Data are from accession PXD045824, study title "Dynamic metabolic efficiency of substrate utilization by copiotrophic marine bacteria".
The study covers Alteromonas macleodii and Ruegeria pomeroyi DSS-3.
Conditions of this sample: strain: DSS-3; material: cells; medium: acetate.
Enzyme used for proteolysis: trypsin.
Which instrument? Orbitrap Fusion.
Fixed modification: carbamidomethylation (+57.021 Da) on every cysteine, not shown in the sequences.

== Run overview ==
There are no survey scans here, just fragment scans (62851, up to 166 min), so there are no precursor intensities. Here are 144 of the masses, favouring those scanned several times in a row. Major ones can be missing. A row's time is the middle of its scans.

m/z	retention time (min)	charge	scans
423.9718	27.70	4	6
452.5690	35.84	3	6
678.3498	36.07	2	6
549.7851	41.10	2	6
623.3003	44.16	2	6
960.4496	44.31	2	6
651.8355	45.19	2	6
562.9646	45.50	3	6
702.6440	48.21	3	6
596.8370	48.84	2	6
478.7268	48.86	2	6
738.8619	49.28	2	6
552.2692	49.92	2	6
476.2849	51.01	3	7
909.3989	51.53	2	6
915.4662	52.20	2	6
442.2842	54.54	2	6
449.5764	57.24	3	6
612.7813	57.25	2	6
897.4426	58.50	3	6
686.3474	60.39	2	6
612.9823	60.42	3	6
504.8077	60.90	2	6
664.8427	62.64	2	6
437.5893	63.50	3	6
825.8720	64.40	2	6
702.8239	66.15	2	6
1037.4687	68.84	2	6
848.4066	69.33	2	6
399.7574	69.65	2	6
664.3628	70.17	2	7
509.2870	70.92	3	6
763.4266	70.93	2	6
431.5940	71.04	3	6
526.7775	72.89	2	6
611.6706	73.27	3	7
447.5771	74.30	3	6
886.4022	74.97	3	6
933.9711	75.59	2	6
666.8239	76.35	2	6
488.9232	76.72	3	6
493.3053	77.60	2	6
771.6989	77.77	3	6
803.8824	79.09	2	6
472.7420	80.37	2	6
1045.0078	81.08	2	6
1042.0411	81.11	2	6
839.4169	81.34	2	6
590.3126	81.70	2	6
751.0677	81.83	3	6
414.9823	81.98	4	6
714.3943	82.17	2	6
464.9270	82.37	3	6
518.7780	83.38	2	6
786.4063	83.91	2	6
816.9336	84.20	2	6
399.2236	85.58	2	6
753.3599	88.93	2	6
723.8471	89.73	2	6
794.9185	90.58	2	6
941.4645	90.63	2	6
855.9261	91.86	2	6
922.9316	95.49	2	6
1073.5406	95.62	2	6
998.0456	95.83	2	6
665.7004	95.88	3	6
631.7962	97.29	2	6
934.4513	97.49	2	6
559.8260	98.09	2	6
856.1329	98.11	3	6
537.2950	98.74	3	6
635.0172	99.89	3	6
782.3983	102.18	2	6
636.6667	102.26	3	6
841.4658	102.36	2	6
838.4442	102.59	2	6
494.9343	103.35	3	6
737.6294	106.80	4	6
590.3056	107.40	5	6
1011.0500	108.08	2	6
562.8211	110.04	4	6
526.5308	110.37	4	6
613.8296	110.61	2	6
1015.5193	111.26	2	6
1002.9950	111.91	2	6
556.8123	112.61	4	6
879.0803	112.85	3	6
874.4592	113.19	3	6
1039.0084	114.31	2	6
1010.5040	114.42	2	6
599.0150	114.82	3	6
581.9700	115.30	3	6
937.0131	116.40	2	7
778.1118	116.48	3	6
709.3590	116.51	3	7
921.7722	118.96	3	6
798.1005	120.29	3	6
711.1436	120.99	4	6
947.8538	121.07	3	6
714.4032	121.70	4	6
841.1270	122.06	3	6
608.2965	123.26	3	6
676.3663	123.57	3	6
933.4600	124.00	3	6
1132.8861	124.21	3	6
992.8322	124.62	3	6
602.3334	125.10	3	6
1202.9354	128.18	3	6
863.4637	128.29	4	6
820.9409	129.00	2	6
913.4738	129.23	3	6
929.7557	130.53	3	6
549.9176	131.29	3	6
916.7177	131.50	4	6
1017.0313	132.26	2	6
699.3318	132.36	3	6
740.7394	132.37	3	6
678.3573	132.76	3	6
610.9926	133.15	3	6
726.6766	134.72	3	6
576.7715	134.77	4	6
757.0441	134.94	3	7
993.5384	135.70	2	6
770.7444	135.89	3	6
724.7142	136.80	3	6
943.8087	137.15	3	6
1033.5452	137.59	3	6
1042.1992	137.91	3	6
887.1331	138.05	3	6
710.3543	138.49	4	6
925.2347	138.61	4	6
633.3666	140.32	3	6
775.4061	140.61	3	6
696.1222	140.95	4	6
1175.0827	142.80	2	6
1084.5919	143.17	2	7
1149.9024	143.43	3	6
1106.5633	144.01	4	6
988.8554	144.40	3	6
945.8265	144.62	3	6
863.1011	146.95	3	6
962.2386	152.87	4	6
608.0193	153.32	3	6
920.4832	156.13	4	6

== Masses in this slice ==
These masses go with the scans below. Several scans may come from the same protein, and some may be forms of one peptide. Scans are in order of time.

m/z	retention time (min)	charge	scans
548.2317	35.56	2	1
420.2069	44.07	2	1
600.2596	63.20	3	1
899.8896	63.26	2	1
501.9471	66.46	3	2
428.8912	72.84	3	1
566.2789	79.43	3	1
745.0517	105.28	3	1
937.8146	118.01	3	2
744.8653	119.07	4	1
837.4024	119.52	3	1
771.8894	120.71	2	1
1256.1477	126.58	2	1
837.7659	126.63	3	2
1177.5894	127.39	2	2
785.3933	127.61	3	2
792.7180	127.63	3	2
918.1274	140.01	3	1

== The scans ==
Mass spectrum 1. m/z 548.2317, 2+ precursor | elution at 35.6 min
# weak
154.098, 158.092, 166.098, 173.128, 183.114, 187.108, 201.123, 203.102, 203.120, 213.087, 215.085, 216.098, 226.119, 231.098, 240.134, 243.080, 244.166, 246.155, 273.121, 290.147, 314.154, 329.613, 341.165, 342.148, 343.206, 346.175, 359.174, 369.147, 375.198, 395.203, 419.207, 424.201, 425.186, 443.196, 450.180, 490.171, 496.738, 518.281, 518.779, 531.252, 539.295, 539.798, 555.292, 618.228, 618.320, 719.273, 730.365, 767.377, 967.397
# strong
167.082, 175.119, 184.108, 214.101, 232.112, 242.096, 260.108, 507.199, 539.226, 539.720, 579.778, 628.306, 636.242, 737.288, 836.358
Peak identities:
  175.119 y1
  290.147 y2
  450.180 y3
  507.199 y4
  636.242 y5
  737.288 y6
  369.147 y6^2+
  836.358 y7
  967.397 y8
  260.108 b2
  359.174 b3
  158.092 y1-NH3
  273.121 y2-NH3
  490.171 y4-NH3
  618.228 y5-H2O
  719.273 y6-H2O
  242.096 b2-H2O
  243.080 b2-NH3
  341.165 b3-H2O
  342.148 b3-NH3
  443.196 b4-NH3
  232.112 a2
  539.226 prec-H2O^2+
  539.720 prec-NH3^2+
  173.128 int VT-CO
  183.114 int VT-H2O
  201.123 int VT
  203.102 int TE-CO
  213.087 int TE-H2O
  231.098 int TE
Top hit: QMVTEGCDR (very strong, 99%)
Protein: Ferrochelatase (hemH, A0A850LM62)

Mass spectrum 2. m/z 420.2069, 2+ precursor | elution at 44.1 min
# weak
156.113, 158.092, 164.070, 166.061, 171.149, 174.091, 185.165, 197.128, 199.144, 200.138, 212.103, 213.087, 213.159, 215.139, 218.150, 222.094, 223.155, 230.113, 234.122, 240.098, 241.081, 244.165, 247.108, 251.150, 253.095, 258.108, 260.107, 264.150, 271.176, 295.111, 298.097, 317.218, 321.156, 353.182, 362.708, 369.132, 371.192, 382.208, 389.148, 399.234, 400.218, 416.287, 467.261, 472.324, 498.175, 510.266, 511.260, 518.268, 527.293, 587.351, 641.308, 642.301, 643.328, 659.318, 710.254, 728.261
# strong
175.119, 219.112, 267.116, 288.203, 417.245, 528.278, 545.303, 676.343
Peak identities:
  175.119 y1
  288.203 y2
  417.245 y3
  219.112 b2
  158.092 y1-NH3
  271.176 y2-NH3
  399.234 y3-H2O
  400.218 y3-NH3
Top hit: AFM[Oxidation]GELR (strong, 95%)
Protein: LysR family transcriptional regulator (ALFOR1_31325, A0A6T9Y6W4, Alteromonas macleodii)

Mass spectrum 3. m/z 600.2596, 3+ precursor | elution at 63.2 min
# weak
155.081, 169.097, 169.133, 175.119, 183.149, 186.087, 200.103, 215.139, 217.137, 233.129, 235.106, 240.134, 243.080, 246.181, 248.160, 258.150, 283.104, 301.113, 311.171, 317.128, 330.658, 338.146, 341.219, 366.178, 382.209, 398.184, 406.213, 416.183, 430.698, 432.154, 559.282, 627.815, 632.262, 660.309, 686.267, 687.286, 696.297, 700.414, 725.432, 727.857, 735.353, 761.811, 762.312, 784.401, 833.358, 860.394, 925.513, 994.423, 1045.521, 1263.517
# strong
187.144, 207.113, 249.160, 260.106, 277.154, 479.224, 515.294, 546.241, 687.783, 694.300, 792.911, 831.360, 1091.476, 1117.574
Peak identities:
  246.181 y2
  406.213 y3
  694.300 y5
  831.360 y6
  416.183 y6^2+
  994.423 y7
  1091.476 y8
  546.241 y8^2+
  1263.517 y10
  632.262 y10^2+
  696.297 y11^2+
  761.811 y12^2+
  277.154 b2
  687.286 y11-H2O^2+
  687.783 y11-NH3^2+
  249.160 a2
  186.087 int QG
  260.106 int MQ
  301.113 int QGD
  317.128 int MQG
  398.184 int PYH
  432.154 int MQGD
  686.267 int PYHCQ
  762.312 y12^2+ isotope
Top hit: YLMQGDPYHCQCVK (very strong, 99%)
Protein: Ferrochelatase (hemH, A0A850LM62)

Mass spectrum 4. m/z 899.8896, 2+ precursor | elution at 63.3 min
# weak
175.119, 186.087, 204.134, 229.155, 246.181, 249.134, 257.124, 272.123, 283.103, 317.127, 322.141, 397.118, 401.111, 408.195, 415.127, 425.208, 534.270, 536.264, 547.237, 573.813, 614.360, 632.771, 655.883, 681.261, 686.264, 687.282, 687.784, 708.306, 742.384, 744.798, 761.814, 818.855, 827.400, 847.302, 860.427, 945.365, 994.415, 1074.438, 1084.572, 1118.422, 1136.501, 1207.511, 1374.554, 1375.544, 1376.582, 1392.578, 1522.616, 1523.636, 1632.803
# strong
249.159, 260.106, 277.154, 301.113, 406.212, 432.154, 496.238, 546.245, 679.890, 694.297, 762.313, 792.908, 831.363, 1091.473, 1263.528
Same neutral mass as scan 3, in a different charge state and at about the same time. Recurring here: scan 3's y3, y5, y6, y7, y8, y8^2+, y10 and y12^2+.
Peak identities:
  246.181 y2
  406.212 y3
  534.270 y4
  694.297 y5
  831.363 y6
  994.415 y7
  1091.473 y8
  546.245 y8^2+
  1263.528 y10
  1522.616 y12
  761.814 y12^2+
  277.154 b2
  408.195 b3
  536.264 b4
  708.306 b6
  229.155 y2-NH3
  1074.438 y8-NH3
  1374.554 y11-NH3
  687.282 y11-H2O^2+
  687.784 y11-NH3^2+
  1375.544 b11-H2O
  249.159 a2
  186.087 int QG
  260.106 int MQ
  301.113 int QGD
  317.127 int MQG
  432.154 int MQGD
  762.313 y12^2+ isotope
Top hit: YLMQGDPYHCQCVK (very strong, 99%)
Protein: Ferrochelatase (hemH, A0A850LM62)

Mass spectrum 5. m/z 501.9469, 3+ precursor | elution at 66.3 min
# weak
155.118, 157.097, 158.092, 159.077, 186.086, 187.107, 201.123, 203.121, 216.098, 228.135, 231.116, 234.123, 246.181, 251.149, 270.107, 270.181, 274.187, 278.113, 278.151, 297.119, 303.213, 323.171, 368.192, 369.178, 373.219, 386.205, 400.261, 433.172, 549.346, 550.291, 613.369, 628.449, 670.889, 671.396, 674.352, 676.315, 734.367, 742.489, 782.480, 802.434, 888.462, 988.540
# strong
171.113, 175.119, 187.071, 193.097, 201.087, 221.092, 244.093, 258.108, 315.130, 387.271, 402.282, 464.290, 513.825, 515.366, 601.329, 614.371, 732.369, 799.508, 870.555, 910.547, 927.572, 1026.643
Peak identities: no ion series assigned
Top hit: not identified
A peptide near this m/z would explain some peaks: LGVMVETPR, charge 2, m/z 501.28; its peaks: b2 171.113, y1 175.119, b3 270.181, y3 373.219, y5 601.329, y6 732.369, y8 888.462

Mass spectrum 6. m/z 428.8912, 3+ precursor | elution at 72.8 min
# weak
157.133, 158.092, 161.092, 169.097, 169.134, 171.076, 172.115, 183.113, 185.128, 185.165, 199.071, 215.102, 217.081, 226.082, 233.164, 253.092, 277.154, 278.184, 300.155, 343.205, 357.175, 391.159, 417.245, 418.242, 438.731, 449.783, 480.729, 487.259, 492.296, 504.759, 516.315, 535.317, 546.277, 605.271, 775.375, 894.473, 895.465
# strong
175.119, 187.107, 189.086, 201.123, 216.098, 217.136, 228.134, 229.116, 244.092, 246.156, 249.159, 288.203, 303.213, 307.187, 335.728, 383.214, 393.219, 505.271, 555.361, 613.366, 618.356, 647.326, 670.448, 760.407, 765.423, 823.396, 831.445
Peak identities:
  175.119 y1
  303.213 y2
  418.242 y3
  505.271 y4
  618.356 y5
  765.423 y6
  383.214 y6^2+
  894.473 y7
  504.759 y8^2+
  277.154 b2
  158.092 y1-NH3
  487.259 y4-H2O
  438.731 y7-H2O^2+
  249.159 a2
  357.175 int LNE
  391.159 int NEF
Top hit: YLNEFLSDKR (very strong, 99%)
Protein: Ferrochelatase (hemH, A0A850LM62)
Probably co-isolated: GAVDLALTYHAR, charge 3, m/z 429.57; its peaks: b3 228.134, y2 246.156, y4 546.277, y5 647.326, y6 760.407, y7 831.445

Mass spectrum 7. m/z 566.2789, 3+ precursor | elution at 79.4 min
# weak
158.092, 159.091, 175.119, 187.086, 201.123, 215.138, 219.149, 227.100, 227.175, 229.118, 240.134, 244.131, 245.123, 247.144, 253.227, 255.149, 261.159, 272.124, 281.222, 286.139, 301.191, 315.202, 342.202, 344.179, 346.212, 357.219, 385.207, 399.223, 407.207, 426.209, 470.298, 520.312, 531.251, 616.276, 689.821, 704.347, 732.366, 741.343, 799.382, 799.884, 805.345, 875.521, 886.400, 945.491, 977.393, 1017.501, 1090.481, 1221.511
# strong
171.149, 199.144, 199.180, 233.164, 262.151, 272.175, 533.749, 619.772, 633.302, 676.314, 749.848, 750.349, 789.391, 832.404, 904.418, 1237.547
Peak identities:
  175.119 y1
  262.151 y2
  531.251 y5
  344.179 y6^2+
  533.749 y9^2+
  619.772 y11^2+
  676.314 y12^2+
  749.848 y13^2+
  799.382 y14^2+
  199.144 b2
  346.212 b3
  158.092 y1-NH3
  245.123 y2-NH3
  886.400 y8-NH3
  1221.511 y11-NH3
  171.149 a2
  219.149 int VF-CO
  233.164 int FL-CO
  247.144 int VF
  261.159 int FL
  286.139 int LGD
  426.209 int DRGP
  750.349 y13^2+ isotope
  799.884 y14^2+ isotope
Top hit: VVFLGDYTDRGPDSR (very strong, 99%)
Protein: Serine/threonine protein phosphatase family protein (SPO3358, Q5LN54)
Probably co-isolated: LLDGVPEMTR, charge 2, m/z 565.80; its peaks: b2 227.175, b3 342.202, b4 399.223, y3 407.207, y5 633.302, y6 732.366, y7 789.391, y8 904.418, y9 1017.501

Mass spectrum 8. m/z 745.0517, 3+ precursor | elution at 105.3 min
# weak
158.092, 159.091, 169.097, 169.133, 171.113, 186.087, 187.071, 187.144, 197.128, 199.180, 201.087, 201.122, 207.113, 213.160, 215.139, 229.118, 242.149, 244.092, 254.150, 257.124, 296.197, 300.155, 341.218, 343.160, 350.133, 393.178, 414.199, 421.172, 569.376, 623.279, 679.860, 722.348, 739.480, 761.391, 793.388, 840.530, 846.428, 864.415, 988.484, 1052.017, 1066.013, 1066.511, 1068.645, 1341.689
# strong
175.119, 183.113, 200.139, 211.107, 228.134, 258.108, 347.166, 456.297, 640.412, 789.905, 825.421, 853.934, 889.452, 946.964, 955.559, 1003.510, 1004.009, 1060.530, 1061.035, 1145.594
Peak identities:
  175.119 y1
  347.166 y3
  623.279 y5
  722.348 y6
  793.388 y7
  864.415 y8
  1145.594 y11
  679.860 y13^2+
  761.391 y14^2+
  789.905 y15^2+
  825.421 y16^2+
  853.934 y17^2+
  889.452 y18^2+
  946.964 y19^2+
  1003.510 y20^2+
  1060.530 y21^2+
  228.134 b2
  341.218 b3
  158.092 y1-NH3
  1341.689 y13-NH3
  1052.017 y21-NH3^2+
  211.107 b2-NH3
  200.139 a2
  171.113 int AV
  186.087 int GAG
  187.071 int DA
  201.122 int LD-CO
  229.118 int LD
  242.149 int AAV
  244.092 int DAG
  257.124 int AGAG
  300.155 int LDA
  343.160 int NLD
  414.199 int NLDA
  1004.009 y20^2+ isotope
  1061.035 y21^2+ isotope
Top hit: INLDAGAGYGRPLAAAVFEGDR (very strong, 99%)
Protein: Serine/threonine protein phosphatase family protein (SPO3358, Q5LN54)

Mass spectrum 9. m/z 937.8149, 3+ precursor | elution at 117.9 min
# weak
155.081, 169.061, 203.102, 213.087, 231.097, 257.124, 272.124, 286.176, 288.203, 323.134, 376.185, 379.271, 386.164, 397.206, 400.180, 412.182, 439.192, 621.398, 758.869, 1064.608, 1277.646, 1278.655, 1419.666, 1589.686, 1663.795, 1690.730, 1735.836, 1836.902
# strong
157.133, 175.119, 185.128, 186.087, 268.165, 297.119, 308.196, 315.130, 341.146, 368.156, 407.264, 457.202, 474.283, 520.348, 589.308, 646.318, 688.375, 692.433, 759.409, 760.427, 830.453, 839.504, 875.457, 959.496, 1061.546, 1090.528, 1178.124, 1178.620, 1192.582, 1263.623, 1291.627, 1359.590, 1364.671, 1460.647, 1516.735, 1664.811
Peak identities:
  760.427 y7
  875.457 y8
  1291.627 y12
  646.318 y12^2+
  1419.666 y14
  1516.735 y15
  758.869 y15^2+
  1663.795 y16
  1178.124 y23^2+
  315.130 b3
  386.164 b4
  457.202 b5
  169.061 b2-H2O
  297.119 b3-H2O
  368.156 b4-H2O
  439.192 b5-H2O
  1278.655 b13-NH3
  257.124 int GQA
  268.165 int LTA-H2O
  286.176 int LTA
  308.196 int PPL
  407.264 int PPLV
  520.348 int PPLVL
  621.398 int PPLVLT
  1178.620 y23^2+ isotope
  1664.811 y16 isotope
Top hit: EGQAAPPLVLTAFPGAPGFDDATLRDGK (strong, 90%)
Protein: Periplasmic protein thiol:disulfide oxidoreductases, DsbE subfamily (SPO2314, Q5LR18)

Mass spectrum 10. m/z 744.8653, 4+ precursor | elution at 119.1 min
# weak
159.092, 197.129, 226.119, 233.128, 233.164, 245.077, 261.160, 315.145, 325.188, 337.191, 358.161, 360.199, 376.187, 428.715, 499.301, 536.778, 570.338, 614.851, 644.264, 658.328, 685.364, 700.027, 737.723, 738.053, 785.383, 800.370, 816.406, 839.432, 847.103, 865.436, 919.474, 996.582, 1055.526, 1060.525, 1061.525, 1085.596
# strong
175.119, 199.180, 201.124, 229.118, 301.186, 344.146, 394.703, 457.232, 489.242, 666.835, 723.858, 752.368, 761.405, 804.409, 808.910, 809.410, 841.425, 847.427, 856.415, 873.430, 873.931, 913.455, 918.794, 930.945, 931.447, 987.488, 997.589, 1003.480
Peak identities:
  175.119 y1
  360.199 y3
  489.242 y4
  536.778 y10^2+
  666.835 y12^2+
  723.858 y13^2+
  752.368 y14^2+
  808.910 y15^2+
  873.430 y16^2+
  930.945 y17^2+
  987.488 y18^2+
  785.383 b7
  856.415 b8
  428.715 b8^2+
  1003.480 b9
  800.370 y7-NH3
  913.455 y8-NH3
  457.232 y8-NH3^2+
  1055.526 y10-NH3
  658.328 y12-NH3^2+
  226.119 b2-H2O
  325.188 b3-H2O
  201.124 int VE-CO
  229.118 int VE
  233.164 int FL-CO
  245.077 int DE
  261.160 int FL
  358.161 int LDE
  376.187 int FLD
  809.410 y15^2+ isotope
  873.931 y16^2+ isotope
  931.447 y17^2+ isotope
Top hit: DKVENAQAFLDELGNPYAALGRDEQGR (very strong, 99%)
Protein: Periplasmic protein thiol:disulfide oxidoreductases, DsbE subfamily (SPO2314, Q5LR18)

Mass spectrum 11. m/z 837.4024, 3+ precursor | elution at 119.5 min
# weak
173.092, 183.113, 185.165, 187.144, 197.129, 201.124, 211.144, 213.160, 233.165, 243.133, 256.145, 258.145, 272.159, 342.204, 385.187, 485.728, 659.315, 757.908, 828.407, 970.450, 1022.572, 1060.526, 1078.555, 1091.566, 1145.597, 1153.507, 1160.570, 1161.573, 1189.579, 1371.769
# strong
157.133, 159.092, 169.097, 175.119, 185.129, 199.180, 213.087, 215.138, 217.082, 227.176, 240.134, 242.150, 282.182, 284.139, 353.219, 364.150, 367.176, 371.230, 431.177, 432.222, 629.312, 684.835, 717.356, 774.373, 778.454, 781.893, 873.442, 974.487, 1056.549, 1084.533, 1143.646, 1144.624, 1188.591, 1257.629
Peak identities:
  175.119 y1
  432.222 y3
  717.356 y6
  774.373 y7
  873.442 y8
  974.487 y9
  1160.570 y10
  1257.629 y11
  629.312 y11^2+
  217.082 b2
  364.150 b3
  240.134 int TVG-H2O
  258.145 int TVG
  367.176 int PWT-H2O
  385.187 int PWT
  159.092 imm. W
  1161.573 y10 isotope
Top hit: TDFIESATTADVPWTVGGLDQER selected as M+2 (strong, 90%)
Protein: Peptide O-xylosyltransferase (SPO0035, Q5LWI5)

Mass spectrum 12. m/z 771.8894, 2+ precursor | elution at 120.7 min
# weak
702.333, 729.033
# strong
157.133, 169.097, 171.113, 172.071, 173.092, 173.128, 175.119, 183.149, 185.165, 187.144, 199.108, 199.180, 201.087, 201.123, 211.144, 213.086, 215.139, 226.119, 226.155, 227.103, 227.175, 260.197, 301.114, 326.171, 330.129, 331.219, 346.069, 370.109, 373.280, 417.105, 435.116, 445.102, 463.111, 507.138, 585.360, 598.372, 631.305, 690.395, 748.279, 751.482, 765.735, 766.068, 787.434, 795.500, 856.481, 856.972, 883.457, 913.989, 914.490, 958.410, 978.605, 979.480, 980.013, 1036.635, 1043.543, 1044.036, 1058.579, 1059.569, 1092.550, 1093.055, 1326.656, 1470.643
Peak identities: no ion series assigned
Top hit: unassigned

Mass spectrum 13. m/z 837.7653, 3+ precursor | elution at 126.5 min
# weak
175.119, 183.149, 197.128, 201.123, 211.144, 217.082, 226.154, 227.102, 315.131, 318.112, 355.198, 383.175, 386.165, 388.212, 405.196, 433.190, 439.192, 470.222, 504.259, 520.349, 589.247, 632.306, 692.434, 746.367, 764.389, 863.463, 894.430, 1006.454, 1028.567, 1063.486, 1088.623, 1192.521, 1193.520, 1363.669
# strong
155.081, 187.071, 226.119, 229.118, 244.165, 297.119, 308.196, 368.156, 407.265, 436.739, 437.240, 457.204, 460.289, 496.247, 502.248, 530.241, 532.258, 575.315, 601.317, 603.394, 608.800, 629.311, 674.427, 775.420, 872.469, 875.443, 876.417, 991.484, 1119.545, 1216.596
Against scan 9, this peptide measures about 300.15 Da lighter. Shared peaks include that scan's b3, b4 and b5. Moved by the same mass, divided by the ion's charge: scan 9's y7 to 460.289 (y4 here), y8 to 575.315 (y5 here), y12 to 991.484 (y9 here), y12^2+ to 496.247 (y9^2+ here), y15 to 1216.596 (y12 here).
Peak identities:
  175.119 y1
  460.289 y4
  575.315 y5
  894.430 y8
  991.484 y9
  496.247 y9^2+
  1119.545 y11
  1216.596 y12
  608.800 y12^2+
  1363.669 y13
  187.071 b2
  315.131 b3
  386.165 b4
  457.204 b5
  764.389 b8
  863.463 b9
  876.417 y8-H2O
  297.119 b3-H2O
  368.156 b4-H2O
  439.192 b5-H2O
  226.119 int PGA
  308.196 int PPL
  407.265 int PPLV
  520.349 int PPLVL
Top hit: EGQAAPPLVLTAFPGAPGFDDATLR (very strong, 99%)
Protein: Periplasmic protein thiol:disulfide oxidoreductases, DsbE subfamily (SPO2314, Q5LR18)

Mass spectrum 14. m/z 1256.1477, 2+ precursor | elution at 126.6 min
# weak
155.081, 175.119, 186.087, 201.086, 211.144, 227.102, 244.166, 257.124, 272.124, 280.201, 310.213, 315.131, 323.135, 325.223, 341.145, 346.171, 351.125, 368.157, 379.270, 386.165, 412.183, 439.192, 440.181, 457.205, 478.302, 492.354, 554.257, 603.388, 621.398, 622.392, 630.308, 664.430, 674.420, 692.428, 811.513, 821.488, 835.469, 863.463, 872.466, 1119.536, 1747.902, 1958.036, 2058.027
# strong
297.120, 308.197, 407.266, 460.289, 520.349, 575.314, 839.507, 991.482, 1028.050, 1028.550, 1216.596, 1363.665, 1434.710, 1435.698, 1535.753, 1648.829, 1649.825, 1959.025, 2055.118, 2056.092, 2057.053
Same neutral mass as scan 13, at another charge and at about the same time. The peaks in common include that scan's b9, y1, y4, y5, y9, y11, y12 and y13.
Peak identities:
  175.119 y1
  460.289 y4
  575.314 y5
  991.482 y9
  1119.536 y11
  1216.596 y12
  1363.665 y13
  1434.710 y14
  1535.753 y15
  1648.829 y16
  1747.902 y17
  1958.036 y19
  1028.050 y20^2+
  315.131 b3
  386.165 b4
  457.205 b5
  554.257 b6
  863.463 b9
  297.120 b3-H2O
  368.157 b4-H2O
  439.192 b5-H2O
  440.181 b5-NH3
  835.469 a9
  155.081 int PG
  186.087 int GQ
  211.144 int PL
  257.124 int GQA
  308.197 int PPL
  310.213 int PLV
  407.266 int PPLV
  520.349 int PPLVL
  621.398 int PPLVLT
  1028.550 y20^2+ isotope
  1649.825 y16 isotope
  1959.025 y19 isotope
Top hit: EGQAAPPLVLTAFPGAPGFDDATLR (very strong, 99%)
Protein: Periplasmic protein thiol:disulfide oxidoreductases, DsbE subfamily (SPO2314, Q5LR18)

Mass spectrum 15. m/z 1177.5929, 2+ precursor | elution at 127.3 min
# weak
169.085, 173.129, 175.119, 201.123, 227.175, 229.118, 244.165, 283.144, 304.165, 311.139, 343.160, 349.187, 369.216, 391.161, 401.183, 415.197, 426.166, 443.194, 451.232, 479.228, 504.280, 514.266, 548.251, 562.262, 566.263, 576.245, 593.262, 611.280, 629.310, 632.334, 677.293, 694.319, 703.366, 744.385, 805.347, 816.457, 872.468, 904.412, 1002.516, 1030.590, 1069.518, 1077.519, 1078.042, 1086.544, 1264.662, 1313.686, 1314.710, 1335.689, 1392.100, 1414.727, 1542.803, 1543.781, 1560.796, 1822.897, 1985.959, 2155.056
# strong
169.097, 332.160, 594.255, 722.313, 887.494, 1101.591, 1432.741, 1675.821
Peak identities:
  175.119 y1
  304.165 y2
  504.280 y4
  632.334 y5
  703.366 y6
  816.457 y7
  887.494 y8
  1002.516 y9
  1101.591 y10
  1264.662 y11
  1335.689 y12
  1432.741 y13
  1560.796 y14
  1675.821 y15
  1822.897 y16
  1985.959 y17
  1077.519 y19^2+
  201.123 b2
  369.216 b4
  1414.727 y13-H2O
  1542.803 y14-H2O
  1543.781 y14-NH3
  514.266 b5-H2O
  904.412 b8-H2O
  173.129 a2
  169.097 int PA
  283.144 int YF-CO
  311.139 int YF
  332.160 int PAY
  391.161 int FDQ
  426.166 int YFD
  479.228 int PAYF
  594.255 int PAYFD
  722.313 int PAYFDQ
Top hit: TVPAYFDQPAYVDALAQSIER (strong, 90%)
Protein: Ferrochelatase (hemH, A0A850LM62)

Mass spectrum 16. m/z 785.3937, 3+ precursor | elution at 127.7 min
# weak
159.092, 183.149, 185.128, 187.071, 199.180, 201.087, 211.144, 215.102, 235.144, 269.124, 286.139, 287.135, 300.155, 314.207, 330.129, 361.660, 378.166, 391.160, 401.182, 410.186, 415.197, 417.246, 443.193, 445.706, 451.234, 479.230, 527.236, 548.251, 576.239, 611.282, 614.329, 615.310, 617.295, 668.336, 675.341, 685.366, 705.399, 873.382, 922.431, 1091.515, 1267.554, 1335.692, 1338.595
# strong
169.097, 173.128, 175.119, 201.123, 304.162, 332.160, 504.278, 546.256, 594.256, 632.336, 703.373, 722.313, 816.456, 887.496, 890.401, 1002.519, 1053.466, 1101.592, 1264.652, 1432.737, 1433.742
The same neutral mass as scan 15, in a different charge state and at about the same time. Shared peaks include that scan's y6, y7, y8, y9, y10, y11, y12 and y13.
Peak identities:
  175.119 y1
  304.162 y2
  417.246 y3
  504.278 y4
  632.336 y5
  703.373 y6
  816.456 y7
  887.496 y8
  1002.519 y9
  1101.592 y10
  1264.652 y11
  1335.692 y12
  1432.737 y13
  201.123 b2
  922.431 b8
  287.135 y2-NH3
  614.329 y5-H2O
  615.310 y5-NH3
  685.366 y6-H2O
  173.128 a2
  169.097 int PA
  185.128 int AL
  187.071 int DA
  215.102 int VD
  286.139 int VDA
  300.155 int DAL
  332.160 int PAY
  378.166 int YVD
  391.160 int FDQ
  479.230 int PAYF
  546.256 int PAYVD
  594.256 int PAYFD
  617.295 int PAYVDA
  722.313 int PAYFDQ
  1433.742 y13 isotope
Top hit: TVPAYFDQPAYVDALAQSIER (very strong, 99%)
Protein: Ferrochelatase (hemH, A0A850LM62)

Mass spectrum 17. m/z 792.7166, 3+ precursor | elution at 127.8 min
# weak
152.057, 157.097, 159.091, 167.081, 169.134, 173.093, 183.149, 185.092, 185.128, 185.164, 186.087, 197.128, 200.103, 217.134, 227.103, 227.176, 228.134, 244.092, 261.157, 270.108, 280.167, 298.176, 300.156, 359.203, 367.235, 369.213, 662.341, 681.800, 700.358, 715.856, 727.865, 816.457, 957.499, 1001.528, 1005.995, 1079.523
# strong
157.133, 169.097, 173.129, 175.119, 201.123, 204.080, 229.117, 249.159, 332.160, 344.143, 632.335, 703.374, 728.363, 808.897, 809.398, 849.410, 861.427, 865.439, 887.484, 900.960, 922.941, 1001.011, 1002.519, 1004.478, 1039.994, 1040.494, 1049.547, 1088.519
Relative to scan 15, the neutral mass is about 21.96 Da heavier. Shared peaks include that scan's b2, b4, y1, y5, y6, y7 and y9. Moved by the same mass, divided by the ion's charge: scan 15's y19^2+ to 1088.519.
Peak identities:
  175.119 y1
  632.335 y5
  703.374 y6
  816.457 y7
  1002.519 y9
  849.410 y15^2+
  922.941 y16^2+
  1004.478 y17^2+
  1039.994 y18^2+
  1088.519 y19^2+
  201.123 b2
  298.176 b3
  369.213 b4
  1079.523 y19-H2O^2+
  280.167 b3-H2O
  173.129 a2
  157.133 int AL-CO
  169.097 int PA
  169.134 int VP-CO
  185.128 int AL
  197.128 int VP
  200.103 int AQ
  300.156 int DAL
  332.160 int PAY
Top hit: TVPAYFDQPAYVDALAQSIER + a sodium ion in place of a proton (+21.982 Da) (site open) (strong, 90%)
Protein: Ferrochelatase (hemH, A0A850LM62)

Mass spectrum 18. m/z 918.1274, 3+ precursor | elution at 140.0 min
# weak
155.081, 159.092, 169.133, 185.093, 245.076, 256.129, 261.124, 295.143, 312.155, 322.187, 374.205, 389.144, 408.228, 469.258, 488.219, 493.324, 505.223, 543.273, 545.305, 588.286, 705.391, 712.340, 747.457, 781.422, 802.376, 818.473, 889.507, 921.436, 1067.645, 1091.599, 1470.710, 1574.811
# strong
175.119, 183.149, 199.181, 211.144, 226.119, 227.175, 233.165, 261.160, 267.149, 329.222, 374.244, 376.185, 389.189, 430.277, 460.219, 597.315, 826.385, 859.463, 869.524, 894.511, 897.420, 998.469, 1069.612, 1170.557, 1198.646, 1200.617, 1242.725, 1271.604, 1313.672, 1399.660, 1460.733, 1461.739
Peak identities:
  175.119 y1
  322.187 y2
  469.258 y3
  597.315 y4
  712.340 y5
  826.385 y6
  897.420 y7
  998.469 y8
  1170.557 y10
  1271.604 y11
  1399.660 y13
  1470.710 y14
  227.175 b2
  374.244 b3
  894.511 b7
  199.181 a2
  374.205 int PLY
  408.228 int LFF
  460.219 int PQYA
Top hit: ILFFPLYPQYAGATTATANDQFFR (very strong, 99%)
Protein: Ferrochelatase (hemH, A0A850LM62)

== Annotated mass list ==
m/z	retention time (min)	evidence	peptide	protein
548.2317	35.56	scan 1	QMVTEGCDR	hemH
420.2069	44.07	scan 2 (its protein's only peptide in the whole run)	AFM[Oxidation]GELR	LysR family transcriptional regulator (A0A6T9Y6W4) (rests on one peptide)
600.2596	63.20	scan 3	YLMQGDPYHCQCVK	hemH
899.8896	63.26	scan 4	YLMQGDPYHCQCVK	hemH
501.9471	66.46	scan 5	not assigned	-
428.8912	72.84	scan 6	YLNEFLSDKR	hemH
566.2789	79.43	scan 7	VVFLGDYTDRGPDSR	Serine/threonine protein phosphatase family protein (Q5LN54)
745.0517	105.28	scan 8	INLDAGAGYGRPLAAAVFEGDR	Serine/threonine protein phosphatase family protein (Q5LN54)
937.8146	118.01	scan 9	EGQAAPPLVLTAFPGAPGFDDATLRDGK	Periplasmic protein thiol:disulfide oxidoreductases, DsbE subfamily (Q5LR18)
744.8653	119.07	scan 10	DKVENAQAFLDELGNPYAALGRDEQGR	Periplasmic protein thiol:disulfide oxidoreductases, DsbE subfamily (Q5LR18)
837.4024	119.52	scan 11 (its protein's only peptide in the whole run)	TDFIESATTADVPWTVGGLDQER selected as M+2	Peptide O-xylosyltransferase (Q5LWI5) (rests on one peptide)
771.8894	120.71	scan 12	not assigned	-
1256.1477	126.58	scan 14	EGQAAPPLVLTAFPGAPGFDDATLR	Periplasmic protein thiol:disulfide oxidoreductases, DsbE subfamily (Q5LR18)
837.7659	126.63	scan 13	EGQAAPPLVLTAFPGAPGFDDATLR	Periplasmic protein thiol:disulfide oxidoreductases, DsbE subfamily (Q5LR18)
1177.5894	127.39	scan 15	TVPAYFDQPAYVDALAQSIER	hemH
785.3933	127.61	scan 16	TVPAYFDQPAYVDALAQSIER	hemH
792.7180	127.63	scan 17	TVPAYFDQPAYVDALAQSIER with a sodium ion in place of a proton (+21.982 Da) (unlocalised)	hemH
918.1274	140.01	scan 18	ILFFPLYPQYAGATTATANDQFFR	hemH

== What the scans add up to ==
- Scans 1, 3, 4, 6, 15, 16, 17 and 18: 5 peptides of Ferrochelatase (hemH, A0A850LM62). These scans cover residues 43-52, 136-168, 181-201 and 224-237 of its 349 residues.
- Scans 7 and 8: 2 peptides of Serine/threonine protein phosphatase family protein (SPO3358, Q5LN54). These scans cover residues 35-49 and 207-228 of its 244 residues.
- Scans 9, 10, 13 and 14: 3 peptides of Periplasmic protein thiol:disulfide oxidoreductases, DsbE subfamily (SPO2314, Q5LR18). These scans cover residues 39-66 and 104-130 of its 179 residues.